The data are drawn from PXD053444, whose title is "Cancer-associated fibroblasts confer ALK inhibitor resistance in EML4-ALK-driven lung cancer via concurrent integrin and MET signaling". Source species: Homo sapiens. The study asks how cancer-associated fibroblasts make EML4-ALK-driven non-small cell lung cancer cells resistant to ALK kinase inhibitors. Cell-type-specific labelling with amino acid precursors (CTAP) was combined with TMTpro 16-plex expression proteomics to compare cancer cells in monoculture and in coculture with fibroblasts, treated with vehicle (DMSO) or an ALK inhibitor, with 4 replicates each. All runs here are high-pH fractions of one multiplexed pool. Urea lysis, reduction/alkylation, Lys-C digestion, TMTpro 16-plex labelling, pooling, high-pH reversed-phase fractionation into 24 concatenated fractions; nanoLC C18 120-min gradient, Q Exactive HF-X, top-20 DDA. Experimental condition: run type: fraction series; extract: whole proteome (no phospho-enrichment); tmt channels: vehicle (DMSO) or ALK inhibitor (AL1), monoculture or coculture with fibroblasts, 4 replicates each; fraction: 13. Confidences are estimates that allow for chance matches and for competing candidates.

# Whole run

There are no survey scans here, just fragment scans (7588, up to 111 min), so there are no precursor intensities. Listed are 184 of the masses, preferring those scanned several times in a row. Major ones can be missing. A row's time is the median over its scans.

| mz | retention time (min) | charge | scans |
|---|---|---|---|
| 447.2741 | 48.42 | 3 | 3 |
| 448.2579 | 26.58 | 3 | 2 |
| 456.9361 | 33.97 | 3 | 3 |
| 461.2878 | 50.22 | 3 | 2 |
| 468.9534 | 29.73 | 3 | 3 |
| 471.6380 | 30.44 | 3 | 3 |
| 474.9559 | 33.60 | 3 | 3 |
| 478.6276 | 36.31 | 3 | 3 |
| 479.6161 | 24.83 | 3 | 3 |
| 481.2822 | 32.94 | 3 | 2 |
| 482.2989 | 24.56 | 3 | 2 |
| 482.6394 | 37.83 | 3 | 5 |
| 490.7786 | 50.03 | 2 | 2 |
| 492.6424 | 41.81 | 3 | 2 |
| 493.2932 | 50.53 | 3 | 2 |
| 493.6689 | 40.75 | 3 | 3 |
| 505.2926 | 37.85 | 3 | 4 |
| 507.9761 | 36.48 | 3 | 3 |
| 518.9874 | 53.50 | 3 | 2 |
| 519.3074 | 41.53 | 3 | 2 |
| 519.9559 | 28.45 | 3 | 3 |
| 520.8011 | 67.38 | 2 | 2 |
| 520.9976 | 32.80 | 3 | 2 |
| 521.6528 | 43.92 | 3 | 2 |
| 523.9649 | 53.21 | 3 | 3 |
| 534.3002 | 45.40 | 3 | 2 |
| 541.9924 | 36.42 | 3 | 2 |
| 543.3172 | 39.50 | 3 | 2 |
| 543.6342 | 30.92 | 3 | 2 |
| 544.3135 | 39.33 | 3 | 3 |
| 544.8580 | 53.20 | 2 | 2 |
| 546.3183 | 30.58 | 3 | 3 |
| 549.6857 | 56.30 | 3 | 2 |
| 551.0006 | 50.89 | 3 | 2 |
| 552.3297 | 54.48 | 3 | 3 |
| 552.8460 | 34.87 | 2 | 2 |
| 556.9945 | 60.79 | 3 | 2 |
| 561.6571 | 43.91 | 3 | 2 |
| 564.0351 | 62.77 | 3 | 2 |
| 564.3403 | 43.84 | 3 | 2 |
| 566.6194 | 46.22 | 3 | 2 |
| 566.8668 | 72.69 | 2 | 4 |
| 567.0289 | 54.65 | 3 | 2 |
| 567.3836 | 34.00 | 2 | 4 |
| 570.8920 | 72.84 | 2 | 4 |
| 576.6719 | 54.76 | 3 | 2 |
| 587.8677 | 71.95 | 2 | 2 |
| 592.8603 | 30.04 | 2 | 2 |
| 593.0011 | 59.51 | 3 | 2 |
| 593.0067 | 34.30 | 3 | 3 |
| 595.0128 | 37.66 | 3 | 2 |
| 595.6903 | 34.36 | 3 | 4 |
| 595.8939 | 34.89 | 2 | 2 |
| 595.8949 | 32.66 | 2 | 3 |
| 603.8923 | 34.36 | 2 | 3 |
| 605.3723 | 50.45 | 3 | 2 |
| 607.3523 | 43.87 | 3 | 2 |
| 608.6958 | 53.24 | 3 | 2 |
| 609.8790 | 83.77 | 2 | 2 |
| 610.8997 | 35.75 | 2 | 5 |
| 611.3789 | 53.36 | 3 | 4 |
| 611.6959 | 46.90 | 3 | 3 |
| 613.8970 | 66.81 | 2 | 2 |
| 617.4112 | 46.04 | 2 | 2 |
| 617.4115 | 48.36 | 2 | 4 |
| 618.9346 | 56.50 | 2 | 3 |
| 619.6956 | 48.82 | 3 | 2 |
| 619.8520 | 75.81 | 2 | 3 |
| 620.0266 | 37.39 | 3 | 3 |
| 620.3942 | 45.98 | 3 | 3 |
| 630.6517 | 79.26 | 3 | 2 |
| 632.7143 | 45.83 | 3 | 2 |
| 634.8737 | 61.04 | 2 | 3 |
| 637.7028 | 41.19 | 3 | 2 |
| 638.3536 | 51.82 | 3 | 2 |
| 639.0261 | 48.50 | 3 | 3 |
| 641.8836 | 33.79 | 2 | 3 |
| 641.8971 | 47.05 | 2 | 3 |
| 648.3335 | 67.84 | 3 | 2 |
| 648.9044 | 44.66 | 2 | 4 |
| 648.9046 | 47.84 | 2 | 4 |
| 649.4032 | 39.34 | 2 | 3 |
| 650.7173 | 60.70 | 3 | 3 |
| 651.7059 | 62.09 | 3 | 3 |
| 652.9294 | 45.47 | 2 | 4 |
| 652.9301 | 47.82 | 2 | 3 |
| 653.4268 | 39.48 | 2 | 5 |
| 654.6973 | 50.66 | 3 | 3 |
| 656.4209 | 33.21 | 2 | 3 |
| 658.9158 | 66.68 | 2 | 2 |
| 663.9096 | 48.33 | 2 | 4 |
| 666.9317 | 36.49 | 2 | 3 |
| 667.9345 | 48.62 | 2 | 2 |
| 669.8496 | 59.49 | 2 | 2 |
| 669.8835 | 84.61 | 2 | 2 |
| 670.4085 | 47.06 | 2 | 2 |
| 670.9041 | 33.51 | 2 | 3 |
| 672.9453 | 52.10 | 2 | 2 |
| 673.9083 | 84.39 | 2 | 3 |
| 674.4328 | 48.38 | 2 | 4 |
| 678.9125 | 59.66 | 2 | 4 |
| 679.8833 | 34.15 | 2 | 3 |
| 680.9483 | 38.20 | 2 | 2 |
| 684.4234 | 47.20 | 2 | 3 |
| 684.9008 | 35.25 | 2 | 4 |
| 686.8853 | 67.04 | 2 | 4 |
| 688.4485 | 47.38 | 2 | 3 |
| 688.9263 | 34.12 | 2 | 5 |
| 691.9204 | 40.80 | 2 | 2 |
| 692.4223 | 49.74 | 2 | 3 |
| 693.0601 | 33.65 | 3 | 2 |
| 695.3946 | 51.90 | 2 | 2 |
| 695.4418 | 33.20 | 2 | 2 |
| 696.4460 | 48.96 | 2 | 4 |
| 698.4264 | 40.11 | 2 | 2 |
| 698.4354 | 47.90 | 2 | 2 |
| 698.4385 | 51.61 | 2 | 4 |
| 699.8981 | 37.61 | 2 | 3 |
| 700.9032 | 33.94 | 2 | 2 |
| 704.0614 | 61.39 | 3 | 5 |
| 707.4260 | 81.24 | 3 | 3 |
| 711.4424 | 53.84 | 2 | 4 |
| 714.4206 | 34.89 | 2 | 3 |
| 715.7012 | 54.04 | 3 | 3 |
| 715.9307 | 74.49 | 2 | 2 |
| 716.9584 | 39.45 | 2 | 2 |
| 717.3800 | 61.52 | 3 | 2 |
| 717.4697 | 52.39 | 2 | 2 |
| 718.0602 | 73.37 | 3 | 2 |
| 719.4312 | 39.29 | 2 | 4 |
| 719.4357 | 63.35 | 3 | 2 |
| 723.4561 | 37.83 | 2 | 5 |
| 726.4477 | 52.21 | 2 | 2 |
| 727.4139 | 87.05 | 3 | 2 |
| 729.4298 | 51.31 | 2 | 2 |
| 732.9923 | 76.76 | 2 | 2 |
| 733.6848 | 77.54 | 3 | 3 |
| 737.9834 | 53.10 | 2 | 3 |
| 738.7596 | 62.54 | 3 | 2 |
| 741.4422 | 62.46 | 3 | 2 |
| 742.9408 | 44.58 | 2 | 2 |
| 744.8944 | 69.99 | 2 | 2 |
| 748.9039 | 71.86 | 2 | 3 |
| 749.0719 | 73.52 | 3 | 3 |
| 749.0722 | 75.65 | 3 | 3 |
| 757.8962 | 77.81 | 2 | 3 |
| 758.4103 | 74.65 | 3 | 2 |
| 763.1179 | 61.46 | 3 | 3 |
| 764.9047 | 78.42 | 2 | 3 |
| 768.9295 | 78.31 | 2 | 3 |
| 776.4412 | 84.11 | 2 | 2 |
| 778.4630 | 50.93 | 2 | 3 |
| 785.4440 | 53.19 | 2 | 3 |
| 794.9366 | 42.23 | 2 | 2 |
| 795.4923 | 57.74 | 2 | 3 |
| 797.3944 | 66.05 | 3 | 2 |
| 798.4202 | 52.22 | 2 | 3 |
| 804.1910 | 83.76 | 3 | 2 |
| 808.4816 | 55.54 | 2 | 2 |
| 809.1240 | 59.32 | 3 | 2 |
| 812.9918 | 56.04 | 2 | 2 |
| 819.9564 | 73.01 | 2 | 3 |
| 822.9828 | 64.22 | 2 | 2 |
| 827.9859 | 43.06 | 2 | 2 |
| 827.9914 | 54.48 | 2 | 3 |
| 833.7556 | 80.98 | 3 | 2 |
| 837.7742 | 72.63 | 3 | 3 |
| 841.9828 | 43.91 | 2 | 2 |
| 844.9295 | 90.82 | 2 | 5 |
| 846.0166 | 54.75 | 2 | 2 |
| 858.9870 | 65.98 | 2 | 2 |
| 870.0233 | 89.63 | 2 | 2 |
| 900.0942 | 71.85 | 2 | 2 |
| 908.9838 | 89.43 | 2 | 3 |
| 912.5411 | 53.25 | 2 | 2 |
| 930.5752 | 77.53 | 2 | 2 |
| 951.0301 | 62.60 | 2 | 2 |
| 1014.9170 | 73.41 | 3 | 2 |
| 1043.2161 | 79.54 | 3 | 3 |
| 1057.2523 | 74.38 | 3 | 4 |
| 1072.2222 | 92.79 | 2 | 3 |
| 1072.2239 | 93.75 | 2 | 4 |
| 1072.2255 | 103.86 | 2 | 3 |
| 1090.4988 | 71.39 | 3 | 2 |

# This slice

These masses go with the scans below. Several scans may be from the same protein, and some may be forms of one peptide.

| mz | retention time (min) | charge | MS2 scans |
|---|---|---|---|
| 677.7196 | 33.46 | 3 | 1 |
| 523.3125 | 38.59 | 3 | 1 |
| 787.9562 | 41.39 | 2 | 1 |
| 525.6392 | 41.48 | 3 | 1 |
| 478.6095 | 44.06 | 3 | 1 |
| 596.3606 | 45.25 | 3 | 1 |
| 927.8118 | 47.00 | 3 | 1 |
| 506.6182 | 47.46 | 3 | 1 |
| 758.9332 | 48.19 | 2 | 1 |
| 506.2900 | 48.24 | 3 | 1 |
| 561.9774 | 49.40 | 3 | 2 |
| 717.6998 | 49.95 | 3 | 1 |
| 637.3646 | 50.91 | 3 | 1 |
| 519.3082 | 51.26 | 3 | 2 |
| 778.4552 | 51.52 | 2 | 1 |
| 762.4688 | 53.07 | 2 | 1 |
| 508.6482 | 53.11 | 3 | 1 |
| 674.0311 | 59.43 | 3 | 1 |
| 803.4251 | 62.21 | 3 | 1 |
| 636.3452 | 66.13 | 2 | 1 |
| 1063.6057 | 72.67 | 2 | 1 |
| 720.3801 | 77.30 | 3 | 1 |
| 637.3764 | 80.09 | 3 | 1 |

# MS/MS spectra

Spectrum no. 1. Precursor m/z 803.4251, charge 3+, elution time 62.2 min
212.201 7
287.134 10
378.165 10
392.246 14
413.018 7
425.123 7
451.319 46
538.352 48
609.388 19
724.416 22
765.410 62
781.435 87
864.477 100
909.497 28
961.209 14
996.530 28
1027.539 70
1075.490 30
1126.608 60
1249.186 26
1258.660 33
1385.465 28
What it could be: not identified

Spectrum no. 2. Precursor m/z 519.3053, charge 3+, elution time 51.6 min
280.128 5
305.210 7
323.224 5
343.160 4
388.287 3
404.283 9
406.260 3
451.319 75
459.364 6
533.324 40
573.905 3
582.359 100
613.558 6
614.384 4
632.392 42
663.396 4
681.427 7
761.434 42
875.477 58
What it could be: {"[TMTpro]-VEVENVMK[TMTpro]": 0.99}
From: Supervillin (SVIL, O95425)
Peak labels: 343.160: int(VEN) | 404.283: b1 | 451.319: y1 | 533.324: b2 | 582.359: y2 | 614.384: b3-H2O | 632.392: b3 | 681.427: y3 | 761.434: b4 | 875.477: b5

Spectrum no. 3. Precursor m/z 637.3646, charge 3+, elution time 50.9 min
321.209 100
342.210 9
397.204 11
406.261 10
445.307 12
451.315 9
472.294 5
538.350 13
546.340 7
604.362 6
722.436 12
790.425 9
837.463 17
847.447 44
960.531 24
What it could be: {"[TMTpro]-TPTGEGLLDSPSK[TMTpro]": 0.99}
From: Supervillin (SVIL, O95425)
Peak labels: 406.261: b1 | 451.315: y1 | 538.350: y2 | 604.362: b3 | 722.436: y4 | 790.425: b5 | 837.463: y5 | 847.447: b6 | 960.531: b7

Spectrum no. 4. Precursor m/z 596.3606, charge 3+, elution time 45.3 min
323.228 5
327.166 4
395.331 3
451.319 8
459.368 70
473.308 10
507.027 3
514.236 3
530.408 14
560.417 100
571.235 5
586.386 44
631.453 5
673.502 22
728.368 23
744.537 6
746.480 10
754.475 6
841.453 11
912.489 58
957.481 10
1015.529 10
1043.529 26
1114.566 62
What it could be: not identified

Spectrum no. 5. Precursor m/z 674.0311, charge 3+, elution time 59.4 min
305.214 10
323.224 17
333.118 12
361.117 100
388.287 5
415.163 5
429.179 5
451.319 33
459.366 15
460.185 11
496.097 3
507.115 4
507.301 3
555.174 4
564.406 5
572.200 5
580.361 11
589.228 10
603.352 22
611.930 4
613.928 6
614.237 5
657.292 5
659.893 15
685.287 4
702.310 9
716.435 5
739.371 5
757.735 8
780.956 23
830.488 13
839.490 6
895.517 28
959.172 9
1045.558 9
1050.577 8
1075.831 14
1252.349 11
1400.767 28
What it could be: {"NDMVELLGPRPFAEK[TMTpro]": 0.99}
From: Mitochondrial inner membrane m-AAA protease component AFG3L2 (AFG3L2, Q9Y4W6)
Peak labels: 305.214: cleaved tag | 333.118: a3 | 361.117: b3 | 451.319: y1 | 460.185: b4 | 572.200: b5-NH3 | 580.361: y2 | 589.228: b5 | 603.352: y8(2+) | 659.893: y9(2+) | 685.287: b6-NH3 | 702.310: b6 | 716.435: y10(2+) | 780.956: y11(2+) | 830.488: y12(2+) | 895.517: y5

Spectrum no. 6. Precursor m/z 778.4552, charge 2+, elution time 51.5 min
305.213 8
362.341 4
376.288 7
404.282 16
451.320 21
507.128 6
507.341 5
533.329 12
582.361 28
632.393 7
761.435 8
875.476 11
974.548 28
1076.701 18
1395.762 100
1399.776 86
The same neutral mass as scan 2, in a different charge state and at about the same time. Recurring here: that scan's b1, b2, b3, b4, b5, y1 and y2.
What it could be: {"[TMTpro]-VEVENVMK[TMTpro]": 0.99}
From: Supervillin (SVIL, O95425)
Peak labels: 305.213: cleaved tag | 376.288: a1 | 404.282: b1 | 451.320: y1 | 533.329: b2 | 582.361: y2 | 632.393: b3 | 761.435: b4 | 875.476: b5 | 974.548: b6

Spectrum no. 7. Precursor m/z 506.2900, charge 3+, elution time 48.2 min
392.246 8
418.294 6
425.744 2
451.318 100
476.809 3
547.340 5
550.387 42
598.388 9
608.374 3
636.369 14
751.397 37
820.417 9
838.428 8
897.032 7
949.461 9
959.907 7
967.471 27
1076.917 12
What it could be: {"[TMTpro]-SMLDSEVK[TMTpro]": 0.99}
From: Platelet-derived growth factor receptor alpha (PDGFRA, P16234)
Peak labels: 392.246: b1 | 451.318: y1 | 550.387: y2 | 608.374: a3 | 636.369: b3 | 751.397: b4 | 820.417: b5-H2O | 838.428: b5 | 949.461: b6-H2O | 967.471: b6

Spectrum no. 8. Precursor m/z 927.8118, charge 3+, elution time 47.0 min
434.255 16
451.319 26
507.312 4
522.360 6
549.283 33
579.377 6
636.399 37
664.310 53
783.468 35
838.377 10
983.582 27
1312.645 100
What it could be: {"[TMTpro]-EDDSSASTSQSTRAASIFGGAK[TMTpro]": 0.90}
From: Eukaryotic translation initiation factor 4B (EIF4B, P23588)
Peak labels: 434.255: b1 | 451.319: y1 | 522.360: y2 | 549.283: b2 | 579.377: y3 | 636.399: y4 | 664.310: b3 | 783.468: y5 | 838.377: b5 | 983.582: y7

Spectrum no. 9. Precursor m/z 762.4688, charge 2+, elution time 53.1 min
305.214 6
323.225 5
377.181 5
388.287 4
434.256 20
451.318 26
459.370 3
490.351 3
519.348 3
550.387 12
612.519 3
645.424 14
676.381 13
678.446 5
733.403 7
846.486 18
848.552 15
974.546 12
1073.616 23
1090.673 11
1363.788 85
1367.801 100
What it could be: {"[TMTpro]-ELEGLQVK[TMTpro]": 0.99}
From: Alpha-taxilin (TXLNA, P40222)
Peak labels: 305.214: cleaved tag | 434.256: b1 | 451.318: y1 | 519.348: a2 | 550.387: y2 | 676.381: b3 | 678.446: y3 | 733.403: b4 | 846.486: b5 | 848.552: y5 | 974.546: b6 | 1073.616: b7 | 1090.673: y7

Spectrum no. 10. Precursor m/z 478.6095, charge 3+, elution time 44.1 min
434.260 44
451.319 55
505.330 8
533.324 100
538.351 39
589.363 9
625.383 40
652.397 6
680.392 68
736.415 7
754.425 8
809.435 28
What it could be: {"[TMTpro]-EVFESSK[TMTpro]": 0.99}
From: UDP-glucose:glycoprotein glucosyltransferase 1 (UGGT1, Q9NYU2)
Peak labels: 434.260: b1 | 451.319: y1 | 505.330: a2 | 533.324: b2 | 538.351: y2 | 625.383: y3 | 652.397: a3 | 680.392: b3 | 736.415: y4-H2O | 754.425: y4 | 809.435: b4

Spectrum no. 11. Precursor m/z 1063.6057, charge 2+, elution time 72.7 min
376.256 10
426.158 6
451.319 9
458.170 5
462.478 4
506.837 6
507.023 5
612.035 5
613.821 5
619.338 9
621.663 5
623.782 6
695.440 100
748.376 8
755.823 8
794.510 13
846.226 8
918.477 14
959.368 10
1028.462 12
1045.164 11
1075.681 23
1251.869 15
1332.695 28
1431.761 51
What it could be: {"[TMTpro]-AQDEGLLSDVVPFK[TMTpro]": 0.99}
From: Trifunctional enzyme subunit beta, mitochondrial (HADHB, P55084)
Peak labels: 376.256: b1 | 451.319: y1 | 619.338: b3 | 695.440: y3 | 748.376: b4 | 794.510: y4 | 918.477: b6 | 1332.695: b10 | 1431.761: b11

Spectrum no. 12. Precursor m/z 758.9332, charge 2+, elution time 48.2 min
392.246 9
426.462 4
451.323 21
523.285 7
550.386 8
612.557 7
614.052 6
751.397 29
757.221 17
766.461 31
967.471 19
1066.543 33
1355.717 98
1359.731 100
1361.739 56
The same neutral mass as scan 7, at another charge and at about the same time. Recurring here: that scan's b1, b4, b6, y1 and y2.
What it could be: {"[TMTpro]-SMLDSEVK[TMTpro]": 0.99}
From: Platelet-derived growth factor receptor alpha (PDGFRA, P16234)
Peak labels: 392.246: b1 | 451.323: y1 | 523.285: b2 | 550.386: y2 | 751.397: b4 | 766.461: y4 | 967.471: b6 | 1066.543: b7

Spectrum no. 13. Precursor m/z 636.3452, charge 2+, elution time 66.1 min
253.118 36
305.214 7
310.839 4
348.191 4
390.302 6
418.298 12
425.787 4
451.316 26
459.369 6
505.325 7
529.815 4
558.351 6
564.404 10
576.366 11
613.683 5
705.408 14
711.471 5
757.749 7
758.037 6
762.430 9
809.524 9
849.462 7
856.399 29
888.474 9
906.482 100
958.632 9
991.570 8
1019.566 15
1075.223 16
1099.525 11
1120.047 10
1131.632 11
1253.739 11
What it could be: {"[TMTpro]-ISAEGSGLSF": 0.99}
From: Protein LTO1 homolog (LTO1, Q8WV07)
Peak labels: 253.118: y2 | 305.214: cleaved tag | 348.191: y3-H2O | 390.302: a1 | 418.298: b1 | 505.325: b2 | 558.351: b3-H2O | 576.366: b3 | 705.408: b4 | 762.430: b5 | 849.462: b6 | 888.474: b7-H2O | 906.482: b7 | 991.570: a8 | 1019.566: b8

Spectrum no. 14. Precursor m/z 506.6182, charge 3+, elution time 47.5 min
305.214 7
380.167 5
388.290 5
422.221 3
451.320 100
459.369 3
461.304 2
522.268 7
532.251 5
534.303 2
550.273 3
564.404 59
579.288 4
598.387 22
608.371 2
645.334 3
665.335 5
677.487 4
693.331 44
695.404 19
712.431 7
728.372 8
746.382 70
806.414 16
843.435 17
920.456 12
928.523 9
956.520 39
What it could be: {"[Acetyl]-TAVHAGNINFK[TMTpro]": 0.99}
From: Catenin alpha-1 (CTNNA1, P35221)
Peak labels: 305.214: cleaved tag | 380.167: int(HAGN) | 451.320: y1 | 522.268: b5 | 579.288: b6 | 598.387: y2 | 665.335: a7 | 693.331: b7 | 695.404: y3-NH3 | 712.431: y3 | 806.414: b8 | 920.456: b9

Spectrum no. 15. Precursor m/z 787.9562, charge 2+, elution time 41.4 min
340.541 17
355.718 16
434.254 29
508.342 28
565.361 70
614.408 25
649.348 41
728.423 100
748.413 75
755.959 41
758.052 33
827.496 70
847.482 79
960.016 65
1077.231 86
What it could be: {"[TMTpro]-EGGTVVYGGK[TMTpro]": 0.99}
From: Alpha-aminoadipic semialdehyde dehydrogenase (ALDH7A1, P49419)
Peak labels: 434.254: b1 | 508.342: y2 | 565.361: y3 | 649.348: b4 | 728.423: y4 | 748.413: b5 | 827.496: y5 | 847.482: b6

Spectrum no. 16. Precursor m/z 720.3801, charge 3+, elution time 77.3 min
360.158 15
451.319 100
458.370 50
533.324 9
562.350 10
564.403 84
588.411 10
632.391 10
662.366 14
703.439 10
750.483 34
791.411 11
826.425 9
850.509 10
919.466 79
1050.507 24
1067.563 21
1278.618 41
What it could be: {"[TMTpro]-VEEEQMLDMWIK[TMTpro]": 0.90}
From: Unconventional myosin-X (MYO10, Q9HD67)
Peak labels: 360.158: int(MLD) | 451.319: y1 | 533.324: b2 | 564.403: y2 | 662.366: b3 | 750.483: y3 | 791.411: b4 | 919.466: b5 | 1050.507: b6 | 1278.618: b8

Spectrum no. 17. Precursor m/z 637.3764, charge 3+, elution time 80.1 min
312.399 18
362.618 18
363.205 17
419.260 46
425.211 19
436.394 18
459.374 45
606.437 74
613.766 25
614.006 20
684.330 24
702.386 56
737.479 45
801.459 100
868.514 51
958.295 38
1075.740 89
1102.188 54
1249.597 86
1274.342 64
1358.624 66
What it could be: none found

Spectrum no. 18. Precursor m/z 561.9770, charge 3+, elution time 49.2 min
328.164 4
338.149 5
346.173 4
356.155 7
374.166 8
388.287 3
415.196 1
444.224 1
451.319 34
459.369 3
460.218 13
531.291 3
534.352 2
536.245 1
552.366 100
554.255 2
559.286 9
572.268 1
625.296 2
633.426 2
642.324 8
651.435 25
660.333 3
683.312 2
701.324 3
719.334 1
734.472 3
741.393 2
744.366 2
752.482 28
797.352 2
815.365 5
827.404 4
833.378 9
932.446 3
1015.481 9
What it could be: {"STGGAPTFNVTVTK[TMTpro]": 0.99}
From: Profilin-1 (PFN1, P07737)
Peak labels: 346.173: a5 | 356.155: b5-H2O | 374.166: b5 | 451.319: y1 | 460.218: int(PTFN) | 534.352: y2-H2O | 552.366: y2 | 554.255: b7-H2O | 559.286: int(PTFNV) | 572.268: b7 | 633.426: y3-H2O | 651.435: y3 | 660.333: int(PTFNVT) | 701.324: b8-H2O | 719.334: b8 | 734.472: y4-H2O | 752.482: y4 | 815.365: b9-H2O | 833.378: b9 | 932.446: b10 | 1015.481: b11-H2O

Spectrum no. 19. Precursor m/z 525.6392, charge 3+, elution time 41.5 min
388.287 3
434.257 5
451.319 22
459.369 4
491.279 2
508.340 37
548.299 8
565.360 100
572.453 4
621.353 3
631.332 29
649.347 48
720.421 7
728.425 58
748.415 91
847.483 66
The same neutral mass as scan 15, in a different charge state and at about the same time. The peaks in common include that scan's b1, b4, b5, b6, y2, y3 and y4.
What it could be: {"[TMTpro]-EGGTVVYGGK[TMTpro]": 0.99}
From: Alpha-aminoadipic semialdehyde dehydrogenase (ALDH7A1, P49419)
Peak labels: 434.257: b1 | 451.319: y1 | 491.279: b2 | 508.340: y2 | 548.299: b3 | 565.360: y3 | 621.353: a4 | 631.332: b4-H2O | 649.347: b4 | 720.421: a5 | 728.425: y4 | 748.415: b5 | 847.483: b6

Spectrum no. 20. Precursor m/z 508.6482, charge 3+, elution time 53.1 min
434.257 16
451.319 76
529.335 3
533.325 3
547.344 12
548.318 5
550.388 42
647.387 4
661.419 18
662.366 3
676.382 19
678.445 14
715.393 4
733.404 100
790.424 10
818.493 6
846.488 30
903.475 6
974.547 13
Same neutral mass as scan 9, in a different charge state and at about the same time. Recurring here: that scan's b1, b3, b4, b5, b6, y1, y2 and y3.
What it could be: {"[TMTpro]-ELEGLQVK[TMTpro]": 0.99}
From: Alpha-taxilin (TXLNA, P40222)
Peak labels: 434.257: b1 | 451.319: y1 | 529.335: b2-H2O | 547.344: b2 | 550.388: y2 | 661.419: y3-NH3 | 676.382: b3 | 678.445: y3 | 715.393: b4-H2O | 733.404: b4 | 818.493: a5 | 846.488: b5 | 974.547: b6

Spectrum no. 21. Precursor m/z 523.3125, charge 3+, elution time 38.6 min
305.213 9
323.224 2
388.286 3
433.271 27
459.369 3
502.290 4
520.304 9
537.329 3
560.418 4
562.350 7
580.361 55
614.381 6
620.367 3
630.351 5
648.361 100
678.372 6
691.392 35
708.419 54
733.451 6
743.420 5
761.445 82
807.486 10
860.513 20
What it could be: {"[TMTpro]-QSQLVQEK[TMTpro]": 0.99}
From: Alpha-taxilin (TXLNA, P40222)
Peak labels: 305.213: cleaved tag | 433.271: b1 | 502.290: b2-H2O | 520.304: b2 | 562.350: y2-H2O | 580.361: y2 | 620.367: a3 | 630.351: b3-H2O | 648.361: b3 | 691.392: y3-NH3 | 708.419: y3 | 733.451: a4 | 761.445: b4 | 807.486: y4 | 860.513: b5

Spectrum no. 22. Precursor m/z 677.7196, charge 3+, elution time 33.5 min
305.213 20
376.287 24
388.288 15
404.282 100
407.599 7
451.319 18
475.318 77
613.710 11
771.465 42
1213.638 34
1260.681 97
What it could be: {"[TMTpro]-VAPAQPSEEGPGRK[TMTpro]": 0.90}
From: Eukaryotic translation initiation factor 4B (EIF4B, P23588)
Peak labels: 305.213: cleaved tag | 376.287: a1 | 404.282: b1 | 451.319: y1 | 475.318: b2 | 771.465: b5 | 1213.638: b9 | 1260.681: y9

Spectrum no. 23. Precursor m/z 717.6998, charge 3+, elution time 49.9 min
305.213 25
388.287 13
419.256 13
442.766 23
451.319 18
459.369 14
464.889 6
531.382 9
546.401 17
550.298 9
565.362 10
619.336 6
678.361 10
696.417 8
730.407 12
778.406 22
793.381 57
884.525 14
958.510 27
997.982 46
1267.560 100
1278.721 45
What it could be: {"[TMTpro]-NMQDMVEDYRNK[TMTpro]": 0.99}
From: Keratin, type II cytoskeletal 1 (KRT1, P04264) (or a close relative), a common contaminant
Peak labels: 305.213: cleaved tag | 419.256: b1 | 442.766: y4(2+) | 451.319: y1 | 550.298: b2 | 565.362: y2 | 678.361: b3 | 793.381: b4 | 884.525: y4 | 1267.560: b8

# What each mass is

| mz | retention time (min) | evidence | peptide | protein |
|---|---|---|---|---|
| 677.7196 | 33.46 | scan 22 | [TMTpro]-VAPAQPSEEGPGRK[TMTpro] | EIF4B |
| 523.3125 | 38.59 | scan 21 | [TMTpro]-QSQLVQEK[TMTpro] | TXLNA |
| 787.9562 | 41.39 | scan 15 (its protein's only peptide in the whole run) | [TMTpro]-EGGTVVYGGK[TMTpro] | ALDH7A1 (rests on one peptide) |
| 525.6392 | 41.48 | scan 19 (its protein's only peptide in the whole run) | [TMTpro]-EGGTVVYGGK[TMTpro] | ALDH7A1 (rests on one peptide) |
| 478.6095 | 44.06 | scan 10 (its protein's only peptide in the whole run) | [TMTpro]-EVFESSK[TMTpro] | UGGT1 (rests on one peptide) |
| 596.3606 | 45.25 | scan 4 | unknown | - |
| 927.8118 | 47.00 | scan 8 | [TMTpro]-EDDSSASTSQSTRAASIFGGAK[TMTpro] | EIF4B |
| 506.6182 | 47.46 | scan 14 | [Acetyl]-TAVHAGNINFK[TMTpro] | CTNNA1 |
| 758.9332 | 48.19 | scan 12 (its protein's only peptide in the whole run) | [TMTpro]-SMLDSEVK[TMTpro] | PDGFRA (rests on one peptide) |
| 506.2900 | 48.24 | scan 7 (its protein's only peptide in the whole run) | [TMTpro]-SMLDSEVK[TMTpro] | PDGFRA (rests on one peptide) |
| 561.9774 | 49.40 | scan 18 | STGGAPTFNVTVTK[TMTpro] | PFN1 |
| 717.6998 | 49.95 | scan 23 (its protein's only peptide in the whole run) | [TMTpro]-NMQDMVEDYRNK[TMTpro] | KRT1 (or a close relative), a contaminant (rests on one peptide) |
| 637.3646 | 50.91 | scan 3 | [TMTpro]-TPTGEGLLDSPSK[TMTpro] | SVIL |
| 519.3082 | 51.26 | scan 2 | [TMTpro]-VEVENVMK[TMTpro] | SVIL |
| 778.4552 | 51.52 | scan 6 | [TMTpro]-VEVENVMK[TMTpro] | SVIL |
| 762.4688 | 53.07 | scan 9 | [TMTpro]-ELEGLQVK[TMTpro] | TXLNA |
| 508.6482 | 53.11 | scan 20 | [TMTpro]-ELEGLQVK[TMTpro] | TXLNA |
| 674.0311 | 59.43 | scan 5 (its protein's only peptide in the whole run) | NDMVELLGPRPFAEK[TMTpro] | AFG3L2 (rests on one peptide) |
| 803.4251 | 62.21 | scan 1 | unknown | - |
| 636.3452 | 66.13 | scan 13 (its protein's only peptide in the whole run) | [TMTpro]-ISAEGSGLSF | LTO1 (rests on one peptide) |
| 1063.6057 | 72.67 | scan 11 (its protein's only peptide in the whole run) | [TMTpro]-AQDEGLLSDVVPFK[TMTpro] | HADHB (rests on one peptide) |
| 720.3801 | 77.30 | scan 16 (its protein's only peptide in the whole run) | [TMTpro]-VEEEQMLDMWIK[TMTpro] | MYO10 (rests on one peptide) |
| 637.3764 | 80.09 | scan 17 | unknown | - |

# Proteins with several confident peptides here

- Scans 2, 3 and 6: 2 peptides of Supervillin (SVIL, O95425). These scans cover residues 1041-1048 and 1111-1123 of its 2214 residues.
- Scans 8 and 22: 2 peptides of Eukaryotic translation initiation factor 4B (EIF4B, P23588). These scans cover residues 344-365 and 512-525 of its 611 residues.
- Scans 9, 20 and 21: 2 peptides of Alpha-taxilin (TXLNA, P40222). These scans cover residues 217-224 and 456-463 of its 546 residues.